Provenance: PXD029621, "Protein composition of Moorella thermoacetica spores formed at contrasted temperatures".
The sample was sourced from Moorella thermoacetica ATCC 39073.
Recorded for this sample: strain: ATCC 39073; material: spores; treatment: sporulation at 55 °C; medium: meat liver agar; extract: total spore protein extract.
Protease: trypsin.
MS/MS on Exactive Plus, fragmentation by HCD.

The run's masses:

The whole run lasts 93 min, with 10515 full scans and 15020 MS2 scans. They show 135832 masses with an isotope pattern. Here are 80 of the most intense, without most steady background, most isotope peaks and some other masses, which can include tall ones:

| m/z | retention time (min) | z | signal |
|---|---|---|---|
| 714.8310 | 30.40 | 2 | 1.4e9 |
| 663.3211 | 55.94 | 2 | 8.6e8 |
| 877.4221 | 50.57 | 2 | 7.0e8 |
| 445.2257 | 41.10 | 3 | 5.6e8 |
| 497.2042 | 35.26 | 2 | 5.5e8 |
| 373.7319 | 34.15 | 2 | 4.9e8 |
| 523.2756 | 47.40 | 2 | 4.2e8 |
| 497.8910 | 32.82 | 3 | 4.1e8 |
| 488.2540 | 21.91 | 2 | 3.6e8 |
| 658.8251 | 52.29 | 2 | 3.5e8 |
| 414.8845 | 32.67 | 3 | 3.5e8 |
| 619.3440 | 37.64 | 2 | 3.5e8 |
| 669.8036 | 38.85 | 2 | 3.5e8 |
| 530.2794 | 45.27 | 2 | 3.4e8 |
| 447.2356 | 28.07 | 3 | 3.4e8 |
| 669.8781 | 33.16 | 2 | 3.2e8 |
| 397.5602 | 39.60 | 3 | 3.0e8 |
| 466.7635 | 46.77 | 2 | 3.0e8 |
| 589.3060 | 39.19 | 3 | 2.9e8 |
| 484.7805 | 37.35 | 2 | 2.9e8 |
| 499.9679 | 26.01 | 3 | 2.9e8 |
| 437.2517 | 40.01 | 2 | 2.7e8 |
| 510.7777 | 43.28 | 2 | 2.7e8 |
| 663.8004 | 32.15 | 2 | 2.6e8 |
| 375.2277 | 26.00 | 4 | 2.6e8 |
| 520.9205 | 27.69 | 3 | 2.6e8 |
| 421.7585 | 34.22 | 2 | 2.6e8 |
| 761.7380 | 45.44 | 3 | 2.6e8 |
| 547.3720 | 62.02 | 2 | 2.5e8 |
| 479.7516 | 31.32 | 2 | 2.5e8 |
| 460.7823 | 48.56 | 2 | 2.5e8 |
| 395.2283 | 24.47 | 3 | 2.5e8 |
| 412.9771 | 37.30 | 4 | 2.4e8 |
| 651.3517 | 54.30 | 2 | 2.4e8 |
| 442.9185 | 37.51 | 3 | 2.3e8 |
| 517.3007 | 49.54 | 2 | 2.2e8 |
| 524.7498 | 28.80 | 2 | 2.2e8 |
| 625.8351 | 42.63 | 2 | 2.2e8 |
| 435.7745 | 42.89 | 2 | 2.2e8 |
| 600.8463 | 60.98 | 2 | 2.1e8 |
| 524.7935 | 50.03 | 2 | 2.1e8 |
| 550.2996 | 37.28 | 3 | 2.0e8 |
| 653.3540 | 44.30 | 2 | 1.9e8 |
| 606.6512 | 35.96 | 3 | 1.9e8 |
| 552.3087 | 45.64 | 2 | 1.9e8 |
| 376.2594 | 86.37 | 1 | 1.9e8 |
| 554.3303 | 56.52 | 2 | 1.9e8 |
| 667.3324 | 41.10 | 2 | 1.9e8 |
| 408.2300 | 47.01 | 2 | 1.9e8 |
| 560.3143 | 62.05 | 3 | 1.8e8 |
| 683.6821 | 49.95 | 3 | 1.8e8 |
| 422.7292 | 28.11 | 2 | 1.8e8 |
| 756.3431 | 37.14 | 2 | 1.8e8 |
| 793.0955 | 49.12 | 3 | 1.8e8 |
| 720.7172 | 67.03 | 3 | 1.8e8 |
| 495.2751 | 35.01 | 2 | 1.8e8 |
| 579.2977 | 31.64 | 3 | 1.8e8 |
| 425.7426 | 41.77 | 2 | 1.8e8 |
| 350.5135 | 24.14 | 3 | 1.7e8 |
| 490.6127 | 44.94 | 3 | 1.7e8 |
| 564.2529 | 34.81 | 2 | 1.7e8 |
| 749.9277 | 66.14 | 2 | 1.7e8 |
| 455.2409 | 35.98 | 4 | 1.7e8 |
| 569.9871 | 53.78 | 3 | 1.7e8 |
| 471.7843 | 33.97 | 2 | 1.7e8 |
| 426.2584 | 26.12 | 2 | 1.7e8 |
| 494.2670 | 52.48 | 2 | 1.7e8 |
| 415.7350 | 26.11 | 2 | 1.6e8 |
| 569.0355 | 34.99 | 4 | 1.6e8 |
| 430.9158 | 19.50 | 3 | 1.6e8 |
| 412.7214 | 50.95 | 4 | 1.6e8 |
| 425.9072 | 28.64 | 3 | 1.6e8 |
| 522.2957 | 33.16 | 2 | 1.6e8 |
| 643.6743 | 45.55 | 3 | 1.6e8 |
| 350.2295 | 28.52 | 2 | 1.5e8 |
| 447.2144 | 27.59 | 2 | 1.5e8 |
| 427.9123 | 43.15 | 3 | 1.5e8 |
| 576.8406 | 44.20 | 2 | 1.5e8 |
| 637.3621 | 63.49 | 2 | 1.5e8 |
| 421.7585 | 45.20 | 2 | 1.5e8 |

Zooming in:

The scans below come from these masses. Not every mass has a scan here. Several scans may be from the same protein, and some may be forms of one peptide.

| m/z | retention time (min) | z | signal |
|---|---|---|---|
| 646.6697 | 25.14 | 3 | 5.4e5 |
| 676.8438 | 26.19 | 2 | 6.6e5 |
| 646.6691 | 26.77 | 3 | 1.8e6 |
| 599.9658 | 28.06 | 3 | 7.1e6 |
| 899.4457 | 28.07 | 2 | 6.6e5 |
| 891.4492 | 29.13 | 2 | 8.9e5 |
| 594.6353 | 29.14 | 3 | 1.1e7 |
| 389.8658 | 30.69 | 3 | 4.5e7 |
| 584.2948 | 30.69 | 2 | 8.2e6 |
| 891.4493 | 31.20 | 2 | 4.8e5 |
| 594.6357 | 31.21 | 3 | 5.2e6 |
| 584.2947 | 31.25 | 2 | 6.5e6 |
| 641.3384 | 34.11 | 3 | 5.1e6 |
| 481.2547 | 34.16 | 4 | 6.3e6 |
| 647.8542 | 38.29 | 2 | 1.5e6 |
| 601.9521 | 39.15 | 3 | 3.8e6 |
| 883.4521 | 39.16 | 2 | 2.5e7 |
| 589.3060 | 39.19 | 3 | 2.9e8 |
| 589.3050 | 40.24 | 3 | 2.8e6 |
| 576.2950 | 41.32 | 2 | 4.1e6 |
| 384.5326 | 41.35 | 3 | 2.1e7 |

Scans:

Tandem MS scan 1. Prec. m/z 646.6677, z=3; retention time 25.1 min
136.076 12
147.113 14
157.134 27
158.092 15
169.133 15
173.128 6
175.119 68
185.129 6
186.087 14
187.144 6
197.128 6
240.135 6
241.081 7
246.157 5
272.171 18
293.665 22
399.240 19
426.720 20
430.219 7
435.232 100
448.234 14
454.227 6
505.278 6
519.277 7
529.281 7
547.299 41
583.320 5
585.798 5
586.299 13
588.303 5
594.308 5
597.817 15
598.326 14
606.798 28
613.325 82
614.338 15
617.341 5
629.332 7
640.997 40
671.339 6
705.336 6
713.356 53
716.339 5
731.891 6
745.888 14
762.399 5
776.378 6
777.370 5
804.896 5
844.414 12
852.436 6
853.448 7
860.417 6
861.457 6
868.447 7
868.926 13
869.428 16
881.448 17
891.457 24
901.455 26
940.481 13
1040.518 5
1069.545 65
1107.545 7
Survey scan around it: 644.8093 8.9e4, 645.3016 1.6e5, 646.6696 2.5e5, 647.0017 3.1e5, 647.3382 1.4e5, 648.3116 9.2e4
Assignment: RAIQERDPAPVQEW[Oxidation]AR
ID confidence: 85%
Other contenders: something unlisted, 15%
Explained peaks: 435.23 b7^2, 175.12 y1, 1069.55 y9, 641.00 p-NH3^3, 157.13 internal-AI-CO, 901.46 y7, 891.46 y15^2, 426.72 b7-NH3^2, 158.09 y1-NH3, 169.13 internal-PV-CO, 448.23 y3, 598.33 b5, 745.89 b13^2, 519.28 b9^2, 430.22 y3-H2O, 852.44 b7-NH3, 197.13 internal-PV, 185.13 internal-AI, 705.34 y5, 246.16 y2, 617.34 b11^2

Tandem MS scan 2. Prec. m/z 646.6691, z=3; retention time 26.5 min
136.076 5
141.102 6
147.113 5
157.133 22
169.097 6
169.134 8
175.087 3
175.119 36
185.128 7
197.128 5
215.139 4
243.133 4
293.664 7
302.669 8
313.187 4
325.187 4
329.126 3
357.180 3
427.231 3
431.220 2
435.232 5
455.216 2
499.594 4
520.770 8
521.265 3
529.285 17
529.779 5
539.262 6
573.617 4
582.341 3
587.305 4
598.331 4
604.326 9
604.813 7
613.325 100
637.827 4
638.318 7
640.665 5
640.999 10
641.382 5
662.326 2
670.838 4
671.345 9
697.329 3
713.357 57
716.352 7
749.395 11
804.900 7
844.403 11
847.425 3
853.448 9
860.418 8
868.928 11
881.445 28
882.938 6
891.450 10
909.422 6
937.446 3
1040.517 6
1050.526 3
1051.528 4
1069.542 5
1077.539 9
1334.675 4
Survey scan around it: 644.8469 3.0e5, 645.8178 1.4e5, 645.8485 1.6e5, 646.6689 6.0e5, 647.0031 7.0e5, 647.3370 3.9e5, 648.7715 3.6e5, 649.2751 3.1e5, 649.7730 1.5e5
Assignment: AIQERDPAPVQEW[Oxidation]ARR
ID confidence: 70%
Other contenders: something unlisted, 30%
Explained peaks: 613.33 y10^2, 713.36 b6, 175.12 y1, 881.45 b8, 157.13 a2, 529.29 y8^2, 868.93 y14-NH3^2, 844.40 y6-NH3, 641.00 p-NH3^3, 853.45 a8, 604.33 y4, 520.77 y8-NH3^2, 169.13 internal-PV-CO, 302.67 y4^2, 185.13 b2, 804.90 y13-NH3^2, 604.81 y10-NH3^2, 716.35 y5-NH3, 1040.52 y8-NH3, 141.10 internal-PA-CO, 169.10 internal-PA, 197.13 internal-PV, 640.67 p-H2O^3, 598.33 b5, 670.84 y11^2, 1334.68 b12, 313.19 b3, 587.31 y4-NH3, 325.19 internal-PVQ, 357.18 b6^2, 662.33 y11-NH3^2, 431.22 y6^2

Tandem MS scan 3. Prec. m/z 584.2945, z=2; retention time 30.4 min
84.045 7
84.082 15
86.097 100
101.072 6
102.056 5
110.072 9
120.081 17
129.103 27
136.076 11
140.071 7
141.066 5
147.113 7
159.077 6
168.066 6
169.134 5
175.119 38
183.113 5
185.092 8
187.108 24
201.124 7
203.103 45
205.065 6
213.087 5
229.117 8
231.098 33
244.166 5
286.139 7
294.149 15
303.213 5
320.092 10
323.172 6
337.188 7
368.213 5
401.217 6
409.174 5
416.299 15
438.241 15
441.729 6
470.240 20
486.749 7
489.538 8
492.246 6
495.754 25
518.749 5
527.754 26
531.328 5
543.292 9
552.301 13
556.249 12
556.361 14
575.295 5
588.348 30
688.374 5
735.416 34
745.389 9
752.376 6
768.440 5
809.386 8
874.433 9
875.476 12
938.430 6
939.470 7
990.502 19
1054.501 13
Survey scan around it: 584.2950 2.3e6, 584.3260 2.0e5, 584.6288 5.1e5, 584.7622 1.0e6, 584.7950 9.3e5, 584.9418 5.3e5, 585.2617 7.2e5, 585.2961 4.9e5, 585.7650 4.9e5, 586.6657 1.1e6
Assignment: IN[Deamidated]GM[Oxidation]FGDIKR
ID confidence: 99%
Explained peaks: 86.10 imm L/I, 175.12 y1, 735.42 y6, 588.35 y5, 527.75 y9^2, 495.75 y9-CH4SO^2, 470.24 y8^2, 990.50 y9-CH4SO, 120.08 imm F, 84.08 imm K-NH3, 438.24 y8-CH4SO^2, 416.30 y3, 1054.50 y9, 552.30 p-CH4SO^2, 875.48 y8-CH4SO, 320.09 internal-N[Deamidated]GM[Oxidation], 229.12 b2, 286.14 b3, 939.47 y8, 201.12 a2, 441.73 y7^2, 205.07 internal-GM[Oxidation], 303.21 y2, 368.21 y6^2, 518.75 y9-H2O^2, 531.33 y4, 575.30 p-H2O^2

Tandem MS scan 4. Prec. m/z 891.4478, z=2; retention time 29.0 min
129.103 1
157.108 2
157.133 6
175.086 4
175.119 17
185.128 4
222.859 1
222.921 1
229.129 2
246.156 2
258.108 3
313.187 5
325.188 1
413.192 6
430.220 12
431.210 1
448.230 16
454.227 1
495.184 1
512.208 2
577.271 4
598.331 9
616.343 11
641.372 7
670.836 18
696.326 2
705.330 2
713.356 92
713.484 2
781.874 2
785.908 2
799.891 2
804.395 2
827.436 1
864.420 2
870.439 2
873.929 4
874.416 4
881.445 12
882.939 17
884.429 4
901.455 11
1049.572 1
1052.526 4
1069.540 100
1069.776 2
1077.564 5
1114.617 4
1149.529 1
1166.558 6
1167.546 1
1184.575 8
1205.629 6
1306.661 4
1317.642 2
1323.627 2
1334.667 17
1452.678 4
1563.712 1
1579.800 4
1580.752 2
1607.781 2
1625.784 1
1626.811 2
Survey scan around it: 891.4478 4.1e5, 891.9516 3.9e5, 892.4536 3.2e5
Relative to scan 1, this peptide measures about 156.10 Da lighter. Recurring here: scan 1's y1, y2, y3, y5, y7 and y9.
Assignment: AIQERDPAPVQEW[Oxidation]AR
ID confidence: 90%
Explained peaks: 1069.54 y9, 713.36 b6, 670.84 y11^2, 1334.67 b12, 882.94 p-NH3^2, 175.12 y1, 448.23 y3, 881.45 b8, 430.22 y3-H2O, 901.46 y7, 598.33 b5, 1184.58 y10, 1205.63 b11, 157.13 a2, 1166.56 y10-H2O, 1077.56 b10, 313.19 b3, 577.27 y4, 884.43 y7-NH3, 1052.53 y9-NH3, 1452.68 y12-NH3, 185.13 b2, 258.11 internal-QE, 1323.63 y11-NH3, 1580.75 y13-NH3, 1607.78 b14, 696.33 b6-NH3, 705.33 y5, 864.42 b8-NH3, 229.13 y2-NH3, 246.16 y2, 157.11 y1-H2O, 804.40 y6, 1317.64 b12-NH3, 325.19 internal-PVQ, 1049.57 a10, 454.23 internal-PVQE, 1167.55 y10-NH3

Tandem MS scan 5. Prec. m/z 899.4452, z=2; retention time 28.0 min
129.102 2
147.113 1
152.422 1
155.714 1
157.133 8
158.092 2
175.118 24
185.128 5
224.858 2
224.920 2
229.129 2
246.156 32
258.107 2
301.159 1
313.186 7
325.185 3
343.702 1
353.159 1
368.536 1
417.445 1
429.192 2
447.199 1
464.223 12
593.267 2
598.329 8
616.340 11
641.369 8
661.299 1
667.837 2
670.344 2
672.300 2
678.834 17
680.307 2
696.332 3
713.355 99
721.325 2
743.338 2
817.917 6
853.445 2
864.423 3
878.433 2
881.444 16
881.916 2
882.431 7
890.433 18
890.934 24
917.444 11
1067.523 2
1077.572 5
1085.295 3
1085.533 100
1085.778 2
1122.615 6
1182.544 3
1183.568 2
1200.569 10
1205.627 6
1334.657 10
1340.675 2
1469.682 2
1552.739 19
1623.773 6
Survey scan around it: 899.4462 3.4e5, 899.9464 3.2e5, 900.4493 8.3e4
Relative to scan 4, this peptide measures about 15.99 Da heavier. Recurring here: that scan's b5, b6, b8, b10, b11, b12, y1 and y2. Shifted by that mass: that scan's b14 to 1623.77, y3 to 464.22, y4 to 593.27, y5 to 721.33, y7 to 917.44.
Assignment: AIQERDPAPVQEW[Dioxidation]AR
ID confidence: 90%
Explained peaks: 1085.53 y9, 713.36 b6, 246.16 y2, 890.93 p-NH3^2, 175.12 y1, 1552.74 b13, 890.43 p-H2O^2, 678.83 y11^2, 881.44 b8, 464.22 y3, 917.44 y7, 1334.66 b12, 1200.57 y10, 598.33 b5, 157.13 a2, 313.19 b3, 1205.63 b11, 1623.77 b14, 1077.57 b10, 185.13 b2, 696.33 b6-NH3, 864.42 b8-NH3, 325.19 internal-PVQ, 1182.54 y10-H2O, 258.11 internal-QE, 743.34 internal-PVQEW[Dioxidation]A, 1067.52 y9-H2O, 667.84 b12^2, 853.45 a8, 229.13 y2-NH3, 672.30 internal-PVQEW[Dioxidation], 721.33 y5, 158.09 y1-NH3, 593.27 y4, 447.20 y3-NH3

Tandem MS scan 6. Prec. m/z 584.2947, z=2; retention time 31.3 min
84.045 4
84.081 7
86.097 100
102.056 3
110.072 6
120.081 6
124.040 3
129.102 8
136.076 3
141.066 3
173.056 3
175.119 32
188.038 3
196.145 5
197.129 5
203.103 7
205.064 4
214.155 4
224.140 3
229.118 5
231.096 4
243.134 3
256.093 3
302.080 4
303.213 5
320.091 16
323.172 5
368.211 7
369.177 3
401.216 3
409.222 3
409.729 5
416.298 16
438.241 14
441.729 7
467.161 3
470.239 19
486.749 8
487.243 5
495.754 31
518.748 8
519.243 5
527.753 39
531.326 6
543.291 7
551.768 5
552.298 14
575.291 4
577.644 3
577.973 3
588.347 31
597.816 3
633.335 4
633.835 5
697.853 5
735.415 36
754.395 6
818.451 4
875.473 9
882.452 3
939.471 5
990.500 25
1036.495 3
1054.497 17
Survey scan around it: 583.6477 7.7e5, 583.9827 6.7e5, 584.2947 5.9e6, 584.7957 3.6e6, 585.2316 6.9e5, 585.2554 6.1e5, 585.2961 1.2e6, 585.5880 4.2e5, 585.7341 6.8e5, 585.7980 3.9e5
Same precursor as scan 3. The peaks in common include that scan's y5, y6, y6^2, y7^2, y8, y8^2, y9 and y9^2.
Assignment: IN[Deamidated]GM[Oxidation]FGDIKR
ID confidence: 99%
Explained peaks: 86.10 imm L/I, 527.75 y9^2, 735.42 y6, 175.12 y1, 495.75 y9-CH4SO^2, 588.35 y5, 990.50 y9-CH4SO, 470.24 y8^2, 1054.50 y9, 416.30 y3, 320.09 internal-N[Deamidated]GM[Oxidation], 438.24 y8-CH4SO^2, 552.30 p-CH4SO^2, 875.47 y8-CH4SO, 518.75 y9-H2O^2, 368.21 y6^2, 441.73 y7^2, 84.08 imm K-NH3, 120.08 imm F, 531.33 y4, 939.47 y8, 409.73 y7-CH4SO^2, 229.12 b2, 303.21 y2, 519.24 y9-NH3^2, 818.45 y7-CH4SO, 575.29 p-H2O^2, 205.06 internal-GM[Oxidation], 369.18 b4-CH4SO, 467.16 internal-N[Deamidated]GM[Oxidation]F, 173.06 internal-N[Deamidated]G, 882.45 y7, 1036.50 y9-H2O

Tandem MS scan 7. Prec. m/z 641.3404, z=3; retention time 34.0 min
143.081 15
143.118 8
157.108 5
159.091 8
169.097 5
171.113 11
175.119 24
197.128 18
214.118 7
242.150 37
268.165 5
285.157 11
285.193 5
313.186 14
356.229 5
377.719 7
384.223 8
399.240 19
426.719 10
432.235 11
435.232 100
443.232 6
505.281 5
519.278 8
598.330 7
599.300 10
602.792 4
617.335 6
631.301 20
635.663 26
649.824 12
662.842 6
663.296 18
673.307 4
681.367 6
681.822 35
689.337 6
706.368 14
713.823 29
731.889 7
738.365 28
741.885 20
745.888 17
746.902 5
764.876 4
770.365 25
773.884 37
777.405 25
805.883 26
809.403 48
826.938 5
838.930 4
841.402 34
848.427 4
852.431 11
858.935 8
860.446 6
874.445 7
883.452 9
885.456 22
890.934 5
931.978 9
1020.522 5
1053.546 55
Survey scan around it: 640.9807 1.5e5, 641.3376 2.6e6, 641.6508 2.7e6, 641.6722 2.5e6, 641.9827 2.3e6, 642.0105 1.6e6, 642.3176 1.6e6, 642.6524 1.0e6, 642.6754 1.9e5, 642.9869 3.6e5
Against scan 1, the neutral mass is about 15.98 Da lighter. Recurring here: scan 1's b5, b7^2, b9^2, b11^2, b13^2 and y1. Moved by the same mass, divided by the ion's charge: scan 1's y7 to 885.46, y9 to 1053.55, y15^2 to 883.45.
Assignment: RAIQERDPAPVQEWAR
ID confidence: 99%
Explained peaks: 435.23 b7^2, 1053.55 y9, 635.66 p-NH3^3, 175.12 y1, 885.46 y7, 745.89 b13^2, 313.19 internal-AIQ, 852.43 b7-NH3, 432.24 y3, 426.72 b7-NH3^2, 883.45 y15^2, 159.09 imm W, 519.28 b9^2, 377.72 b6^2, 598.33 b5, 874.45 b15^2, 689.34 y5, 443.23 y7^2, 617.34 b11^2, 681.37 b12^2, 662.84 y11^2, 268.17 internal-APV, 1020.52 b9-NH3, 157.11 y1-H2O, 838.93 b14^2

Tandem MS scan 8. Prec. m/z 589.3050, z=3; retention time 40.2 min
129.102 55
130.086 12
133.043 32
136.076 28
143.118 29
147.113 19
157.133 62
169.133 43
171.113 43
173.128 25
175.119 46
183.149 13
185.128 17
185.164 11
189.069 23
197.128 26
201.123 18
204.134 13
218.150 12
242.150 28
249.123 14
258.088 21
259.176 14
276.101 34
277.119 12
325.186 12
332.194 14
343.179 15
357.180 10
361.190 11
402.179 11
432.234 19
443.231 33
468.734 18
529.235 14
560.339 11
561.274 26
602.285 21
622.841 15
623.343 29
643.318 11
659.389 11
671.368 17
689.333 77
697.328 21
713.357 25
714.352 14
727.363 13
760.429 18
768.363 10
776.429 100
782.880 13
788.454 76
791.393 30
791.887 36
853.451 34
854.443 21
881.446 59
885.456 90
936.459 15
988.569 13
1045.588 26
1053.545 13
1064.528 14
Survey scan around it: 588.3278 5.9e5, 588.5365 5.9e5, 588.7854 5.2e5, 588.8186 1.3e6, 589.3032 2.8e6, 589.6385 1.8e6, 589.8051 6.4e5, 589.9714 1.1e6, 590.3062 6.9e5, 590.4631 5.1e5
Compared with scan 4, the neutral mass is about 15.99 Da lighter. The peaks in common include scan 4's b2, b6, b8 and y1. Moved by the same mass: scan 4's y3 to 432.23, y4 to 561.27, y5 to 689.33, y7 to 885.46, y9 to 1053.55.
Assignment: AIQERDPAPVQEWAR
ID confidence: 99%
Explained peaks: 885.46 y7, 689.33 y5, 157.13 a2, 881.45 b8, 175.12 y1, 853.45 a8, 443.23 y7^2, 791.39 y13^2, 561.27 y4, 713.36 b6, 432.23 y3, 185.13 b2, 529.24 internal-QERD, 727.36 y12^2, 782.88 y13-NH3^2, 1053.55 y9, 325.19 internal-PVQ, 357.18 b6^2
Probable second peptide in the scan: MGSIVEQTIAK, 2+, precursor 588.82. Ions: 147.11 y1, 189.07 b2, 218.15 y2, 276.10 b3, 560.34 y5, 788.45 y7, 988.57 y9, 1045.59 y10

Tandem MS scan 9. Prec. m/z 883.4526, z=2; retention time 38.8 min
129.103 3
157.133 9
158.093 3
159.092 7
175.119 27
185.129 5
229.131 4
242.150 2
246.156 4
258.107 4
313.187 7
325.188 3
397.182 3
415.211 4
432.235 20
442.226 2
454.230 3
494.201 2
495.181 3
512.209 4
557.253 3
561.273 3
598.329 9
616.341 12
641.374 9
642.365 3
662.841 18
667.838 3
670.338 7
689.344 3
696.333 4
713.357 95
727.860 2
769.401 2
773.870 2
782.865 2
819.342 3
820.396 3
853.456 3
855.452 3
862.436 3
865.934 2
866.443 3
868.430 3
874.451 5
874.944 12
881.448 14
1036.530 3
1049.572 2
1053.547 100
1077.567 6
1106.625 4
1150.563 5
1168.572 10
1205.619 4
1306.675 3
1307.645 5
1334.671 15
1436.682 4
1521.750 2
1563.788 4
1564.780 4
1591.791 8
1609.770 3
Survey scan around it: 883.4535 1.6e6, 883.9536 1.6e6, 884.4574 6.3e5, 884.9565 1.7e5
Same neutral mass as scan 8, at another charge. The peaks in common include scan 8's b2, b6, b8, y1, y3, y4 and y9.
Assignment: AIQERDPAPVQEWAR
ID confidence: 99%
Explained peaks: 1053.55 y9, 713.36 b6, 175.12 y1, 432.24 y3, 662.84 y11^2, 1334.67 b12, 881.45 b8, 874.94 p-NH3^2, 1168.57 y10, 157.13 a2, 598.33 b5, 1591.79 b14, 313.19 b3, 159.09 imm W, 1077.57 b10, 1150.56 y10-H2O, 874.45 p-H2O^2, 185.13 b2, 1307.65 y11-NH3, 1205.62 b11, 1564.78 a14+i, 1436.68 y12-NH3, 415.21 y3-NH3, 246.16 y2, 258.11 internal-QE, 229.13 y2-NH3, 696.33 b6-NH3, 1563.79 a14, 868.43 y7-NH3, 325.19 internal-PVQ, 158.09 y1-NH3, 1306.68 y11-H2O, 454.23 internal-PVQE, 853.46 a8, 561.27 y4, 667.84 b12^2, 442.23 b4, 1049.57 a10, 242.15 internal-IQ

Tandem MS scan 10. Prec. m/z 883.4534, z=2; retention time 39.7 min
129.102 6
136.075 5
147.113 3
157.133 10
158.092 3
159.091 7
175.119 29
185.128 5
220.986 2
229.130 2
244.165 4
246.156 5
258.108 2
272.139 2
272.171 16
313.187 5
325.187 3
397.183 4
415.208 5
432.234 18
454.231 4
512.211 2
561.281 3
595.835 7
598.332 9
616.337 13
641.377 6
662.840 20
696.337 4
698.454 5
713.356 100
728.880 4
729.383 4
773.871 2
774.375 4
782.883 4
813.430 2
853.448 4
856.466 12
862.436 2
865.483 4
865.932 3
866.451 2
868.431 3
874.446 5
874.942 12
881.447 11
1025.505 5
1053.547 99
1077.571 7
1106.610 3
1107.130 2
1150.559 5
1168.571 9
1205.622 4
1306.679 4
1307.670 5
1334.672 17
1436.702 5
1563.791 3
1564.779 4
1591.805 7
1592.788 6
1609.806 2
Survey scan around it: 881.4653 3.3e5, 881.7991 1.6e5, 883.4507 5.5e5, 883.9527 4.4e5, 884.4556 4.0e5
Same neutral mass as scan 8, in a different charge state. The peaks in common include that scan's b2, b6, b8, y1, y3, y4 and y9.
Assignment: AIQERDPAPVQEWAR
ID confidence: 99%
Explained peaks: 713.36 b6, 1053.55 y9, 175.12 y1, 662.84 y11^2, 432.23 y3, 1334.67 b12, 874.94 p-NH3^2, 881.45 b8, 157.13 a2, 1168.57 y10, 598.33 b5, 1077.57 b10, 159.09 imm W, 185.13 b2, 874.45 p-H2O^2, 246.16 y2, 313.19 b3, 415.21 y3-NH3, 1150.56 y10-H2O, 1436.70 y12-NH3, 1205.62 b11, 782.88 y13-NH3^2, 853.45 a8, 696.34 b6-NH3, 454.23 internal-PVQE, 1306.68 a12, 868.43 y7-NH3, 158.09 y1-NH3, 561.28 y4, 325.19 internal-PVQ, 229.13 y2-NH3, 258.11 internal-QE

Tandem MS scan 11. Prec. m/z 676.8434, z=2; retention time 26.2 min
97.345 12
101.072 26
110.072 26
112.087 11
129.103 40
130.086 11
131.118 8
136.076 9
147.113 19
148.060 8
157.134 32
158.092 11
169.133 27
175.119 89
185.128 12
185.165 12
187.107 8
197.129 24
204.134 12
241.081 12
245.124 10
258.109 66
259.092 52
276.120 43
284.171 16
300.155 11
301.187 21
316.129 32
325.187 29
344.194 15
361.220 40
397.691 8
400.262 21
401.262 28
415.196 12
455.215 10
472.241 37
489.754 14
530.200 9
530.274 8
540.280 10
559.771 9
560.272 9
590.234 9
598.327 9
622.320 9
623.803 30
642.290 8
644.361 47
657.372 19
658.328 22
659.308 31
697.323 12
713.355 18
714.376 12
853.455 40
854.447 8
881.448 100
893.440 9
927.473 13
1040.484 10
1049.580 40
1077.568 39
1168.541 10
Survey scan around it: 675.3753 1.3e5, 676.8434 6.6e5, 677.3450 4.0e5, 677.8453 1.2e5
Compared with scan 9, this peptide measures about 413.22 Da lighter. Recurring here: scan 9's b2, b5, b6, b8 and b10.
Assignment: AIQERDPAPVQE
ID confidence: 99%
Explained peaks: 881.45 b8, 258.11 y2-H2O, 259.09 y2-NH3, 276.12 y2, 1049.58 a10, 853.46 a8, 1077.57 b10, 472.24 y4, 157.13 a2, 325.19 internal-PVQ, 101.07 imm Q, 713.36 b6, 489.75 b9^2, 185.13 b2, 112.09 imm R-NH3, 455.22 y4-NH3, 598.33 b5, 622.32 y6-H2O, 893.44 y8-H2O, 148.06 y1

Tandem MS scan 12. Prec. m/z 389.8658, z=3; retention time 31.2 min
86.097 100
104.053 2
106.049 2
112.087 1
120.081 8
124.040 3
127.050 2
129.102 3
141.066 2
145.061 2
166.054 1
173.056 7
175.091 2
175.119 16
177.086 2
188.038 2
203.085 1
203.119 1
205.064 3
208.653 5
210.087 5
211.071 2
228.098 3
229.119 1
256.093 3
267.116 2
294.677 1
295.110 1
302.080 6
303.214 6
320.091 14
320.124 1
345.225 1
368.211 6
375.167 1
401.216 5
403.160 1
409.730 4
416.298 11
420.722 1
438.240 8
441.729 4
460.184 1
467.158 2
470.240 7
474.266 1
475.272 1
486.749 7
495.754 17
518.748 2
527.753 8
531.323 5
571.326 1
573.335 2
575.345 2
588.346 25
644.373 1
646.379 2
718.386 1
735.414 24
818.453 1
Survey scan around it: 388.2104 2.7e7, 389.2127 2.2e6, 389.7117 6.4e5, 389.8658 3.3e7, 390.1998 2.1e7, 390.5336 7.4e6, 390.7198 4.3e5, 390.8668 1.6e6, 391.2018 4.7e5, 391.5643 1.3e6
Same neutral mass as scan 6, in a different charge state and at about the same time. Shared peaks include that scan's y3, y4, y5, y6, y6^2, y7^2, y8^2 and y9^2.
Assignment: IN[Deamidated]GM[Oxidation]FGDIKR
ID confidence: 99%
Explained peaks: 86.10 imm L/I, 588.35 y5, 735.41 y6, 495.75 y9-CH4SO^2, 175.12 y1, 320.09 internal-N[Deamidated]GM[Oxidation], 416.30 y3, 438.24 y8-CH4SO^2, 120.08 imm F, 527.75 y9^2, 470.24 y8^2, 173.06 internal-N[Deamidated]G, 368.21 y6^2, 303.21 y2, 531.32 y4, 208.65 y3^2, 409.73 y7-CH4SO^2, 441.73 y7^2, 205.06 internal-GM[Oxidation], 518.75 y9-H2O^2, 145.06 internal-N[Deamidated]G-CO, 104.05 imm M, 267.12 internal-M[Oxidation]F-CO, 467.16 internal-N[Deamidated]GM[Oxidation]F, 818.45 y7-CH4SO, 229.12 b2, 320.12 internal-FGD, 718.39 y6-NH3, 112.09 imm R-NH3, 571.33 y5-NH3, 294.68 y5^2, 295.11 internal-M[Oxidation]F

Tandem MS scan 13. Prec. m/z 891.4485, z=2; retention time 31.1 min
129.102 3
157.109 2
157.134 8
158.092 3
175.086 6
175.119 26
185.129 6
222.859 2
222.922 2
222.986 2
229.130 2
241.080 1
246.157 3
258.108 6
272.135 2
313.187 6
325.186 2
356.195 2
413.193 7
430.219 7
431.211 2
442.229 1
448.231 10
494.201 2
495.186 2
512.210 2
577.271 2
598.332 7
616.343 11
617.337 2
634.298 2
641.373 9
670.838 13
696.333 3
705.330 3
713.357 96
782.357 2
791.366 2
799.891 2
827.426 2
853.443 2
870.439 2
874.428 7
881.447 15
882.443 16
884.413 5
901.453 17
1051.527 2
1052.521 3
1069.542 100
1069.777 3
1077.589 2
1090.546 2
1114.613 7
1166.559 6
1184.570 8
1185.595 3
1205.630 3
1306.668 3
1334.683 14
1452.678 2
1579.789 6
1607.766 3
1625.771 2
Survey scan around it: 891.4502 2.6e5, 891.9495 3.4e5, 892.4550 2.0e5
The same precursor as scan 4, but 2 min later. Recurring here: scan 4's y2, y3, y4, y5, y7, y9, y10 and y11^2.
Assignment: AIQERDPAPVQEW[Oxidation]AR
ID confidence: 90%
Explained peaks: 1069.54 y9, 713.36 b6, 175.12 y1, 901.45 y7, 882.44 p-H2O^2, 881.45 b8, 1334.68 b12, 670.84 y11^2, 448.23 y3, 157.13 a2, 1184.57 y10, 430.22 y3-H2O, 598.33 b5, 313.19 b3, 1166.56 y10-H2O, 258.11 internal-QE, 1579.79 a14, 185.13 b2, 1205.63 b11, 705.33 y5, 696.33 b6-NH3, 1607.77 b14, 1306.67 a12, 246.16 y2, 1052.52 y9-NH3, 158.09 y1-NH3, 577.27 y4, 1452.68 y12-NH3, 229.13 y2-NH3, 157.11 y1-H2O, 272.14 internal-RD, 1051.53 y9-H2O, 325.19 internal-PVQ, 442.23 b4

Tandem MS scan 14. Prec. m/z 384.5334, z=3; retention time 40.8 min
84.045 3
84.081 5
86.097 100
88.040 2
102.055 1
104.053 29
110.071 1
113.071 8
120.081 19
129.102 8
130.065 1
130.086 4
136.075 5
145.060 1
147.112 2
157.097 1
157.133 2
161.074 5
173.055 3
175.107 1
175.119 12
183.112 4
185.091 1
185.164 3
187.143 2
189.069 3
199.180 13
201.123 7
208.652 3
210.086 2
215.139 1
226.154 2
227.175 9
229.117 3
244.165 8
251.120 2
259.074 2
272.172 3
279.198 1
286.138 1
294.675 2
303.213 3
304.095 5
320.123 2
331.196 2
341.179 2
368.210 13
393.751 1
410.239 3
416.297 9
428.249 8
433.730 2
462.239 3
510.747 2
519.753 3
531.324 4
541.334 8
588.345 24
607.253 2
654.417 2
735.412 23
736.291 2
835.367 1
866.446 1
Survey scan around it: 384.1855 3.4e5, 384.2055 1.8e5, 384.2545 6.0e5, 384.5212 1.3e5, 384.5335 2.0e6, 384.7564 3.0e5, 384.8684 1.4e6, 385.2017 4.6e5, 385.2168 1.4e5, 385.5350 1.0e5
Compared with scan 3, the neutral mass is about 16.00 Da lighter. Shared peaks include scan 3's b3, y1, y2, y3, y4, y5, y6 and y6^2. Moved by the same mass, divided by the ion's charge: scan 3's y7^2 to 433.73, y8^2 to 462.24, y9^2 to 519.75.
Assignment: IN[Deamidated]GMFGDIKR
ID confidence: 99%
Explained peaks: 86.10 imm L/I, 104.05 imm M, 588.35 y5, 735.41 y6, 120.08 imm F, 368.21 y6^2, 175.12 y1, 416.30 y3, 201.12 a2, 84.08 imm K-NH3, 161.07 internal-GM-CO, 304.10 internal-N[Deamidated]GM, 531.32 y4, 229.12 b2, 303.21 y2, 462.24 y8^2, 189.07 internal-GM, 208.65 y3^2, 519.75 y9^2, 173.06 internal-N[Deamidated]G, 294.68 y5^2, 736.29 b7, 433.73 y7^2, 320.12 internal-FGD, 88.04 imm D, 510.75 y9-H2O^2, 286.14 b3, 145.06 internal-N[Deamidated]G-CO, 866.45 y7

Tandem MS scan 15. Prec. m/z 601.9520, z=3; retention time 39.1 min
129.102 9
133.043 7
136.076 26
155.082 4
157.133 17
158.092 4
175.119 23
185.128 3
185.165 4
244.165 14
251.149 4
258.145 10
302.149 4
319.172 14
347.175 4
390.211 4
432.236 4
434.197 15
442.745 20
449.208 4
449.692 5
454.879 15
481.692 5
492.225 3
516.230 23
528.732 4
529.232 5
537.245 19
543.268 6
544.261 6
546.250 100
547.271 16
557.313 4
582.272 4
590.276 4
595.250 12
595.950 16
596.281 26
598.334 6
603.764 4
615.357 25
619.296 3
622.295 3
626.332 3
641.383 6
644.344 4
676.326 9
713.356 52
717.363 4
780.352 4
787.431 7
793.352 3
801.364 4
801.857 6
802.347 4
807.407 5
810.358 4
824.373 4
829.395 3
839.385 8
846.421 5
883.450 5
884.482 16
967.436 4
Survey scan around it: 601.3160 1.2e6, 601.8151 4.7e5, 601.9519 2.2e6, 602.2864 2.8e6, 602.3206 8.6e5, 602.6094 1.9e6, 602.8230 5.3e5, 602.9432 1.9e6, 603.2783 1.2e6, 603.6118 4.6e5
Assignment: no confident match

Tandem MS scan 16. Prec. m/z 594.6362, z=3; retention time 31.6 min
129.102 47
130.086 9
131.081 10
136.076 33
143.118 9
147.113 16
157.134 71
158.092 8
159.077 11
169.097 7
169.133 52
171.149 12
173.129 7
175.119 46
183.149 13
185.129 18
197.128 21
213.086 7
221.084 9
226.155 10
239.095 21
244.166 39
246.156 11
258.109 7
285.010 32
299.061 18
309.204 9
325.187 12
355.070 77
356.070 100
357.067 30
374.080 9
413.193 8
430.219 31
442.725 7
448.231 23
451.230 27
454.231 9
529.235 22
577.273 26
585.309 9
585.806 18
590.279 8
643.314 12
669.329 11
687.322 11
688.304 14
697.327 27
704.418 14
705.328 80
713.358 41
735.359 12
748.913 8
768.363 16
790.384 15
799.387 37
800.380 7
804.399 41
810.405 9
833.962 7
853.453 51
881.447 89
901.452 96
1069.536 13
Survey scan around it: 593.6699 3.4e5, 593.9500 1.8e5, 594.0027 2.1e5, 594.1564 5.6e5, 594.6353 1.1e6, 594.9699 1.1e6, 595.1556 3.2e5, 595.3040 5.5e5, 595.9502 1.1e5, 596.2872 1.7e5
The same neutral mass as scan 13, in a different charge state. The peaks in common include scan 13's b8, y1, y2, y3, y4, y5, y7 and y9.
Assignment: AIQERDPAPVQEW[Oxidation]AR
ID confidence: 90%
Explained peaks: 901.45 y7, 881.45 b8, 705.33 y5, 157.13 a2, 169.13 internal-PV-CO, 853.45 a8, 175.12 y1, 713.36 b6, 804.40 y6, 799.39 y13^2, 430.22 y3-H2O, 451.23 y7^2, 577.27 y4, 448.23 y3, 529.24 internal-QERD, 197.13 internal-PV, 185.13 b2, 790.38 y13-H2O^2, 688.30 y5-NH3, 1069.54 y9, 735.36 y12^2, 325.19 internal-PVQ, 246.16 y2, 687.32 y5-H2O, 810.41 b7, 454.23 internal-PVQE, 158.09 y1-NH3, 213.09 internal-DP, 258.11 internal-QE, 169.10 internal-PA

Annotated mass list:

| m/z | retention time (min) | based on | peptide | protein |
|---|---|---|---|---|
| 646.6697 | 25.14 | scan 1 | RAIQERDPAPVQEW[Oxidation]AR | acsE |
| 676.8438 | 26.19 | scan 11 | AIQERDPAPVQE | acsE |
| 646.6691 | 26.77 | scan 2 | AIQERDPAPVQEW[Oxidation]ARR (uncertain) | acsE, if the peptide is right |
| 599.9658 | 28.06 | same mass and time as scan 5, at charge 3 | AIQERDPAPVQEW[Dioxidation]AR | acsE |
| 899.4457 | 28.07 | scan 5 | AIQERDPAPVQEW[Dioxidation]AR | acsE |
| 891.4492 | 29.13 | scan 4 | AIQERDPAPVQEW[Oxidation]AR | acsE |
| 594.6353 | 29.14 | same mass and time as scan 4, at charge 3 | AIQERDPAPVQEW[Oxidation]AR | acsE |
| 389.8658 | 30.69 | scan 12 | IN[Deamidated]GM[Oxidation]FGDIKR | acsE |
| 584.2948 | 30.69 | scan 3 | IN[Deamidated]GM[Oxidation]FGDIKR | acsE |
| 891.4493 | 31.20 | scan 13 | AIQERDPAPVQEW[Oxidation]AR | acsE |
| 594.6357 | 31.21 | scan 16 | AIQERDPAPVQEW[Oxidation]AR | acsE |
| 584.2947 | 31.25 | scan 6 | IN[Deamidated]GM[Oxidation]FGDIKR | acsE |
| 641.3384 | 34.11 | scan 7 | RAIQERDPAPVQEWAR | acsE |
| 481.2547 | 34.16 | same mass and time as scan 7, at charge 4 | RAIQERDPAPVQEWAR | acsE |
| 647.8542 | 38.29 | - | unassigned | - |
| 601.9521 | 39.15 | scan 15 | unassigned | - |
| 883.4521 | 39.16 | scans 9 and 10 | AIQERDPAPVQEWAR | acsE |
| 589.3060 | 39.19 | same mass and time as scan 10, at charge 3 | AIQERDPAPVQEWAR | acsE |
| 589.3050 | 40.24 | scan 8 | AIQERDPAPVQEWAR | acsE |
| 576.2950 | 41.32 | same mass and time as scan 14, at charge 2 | IN[Deamidated]GMFGDIKR | acsE |
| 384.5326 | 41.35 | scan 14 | IN[Deamidated]GMFGDIKR | acsE |

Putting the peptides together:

- Scans 1, 3, 4, 5, 6, 7, 8, 9, 10, 11, 12, 13, 14 and 16: 4 peptides of 5-methyltetrahydrofolate:corrinoid/iron-sulfur protein co-methyltransferase (acsE, Q46389). These scans cover residues 8-32 of its 262 residues. Scan 2 may belong here too.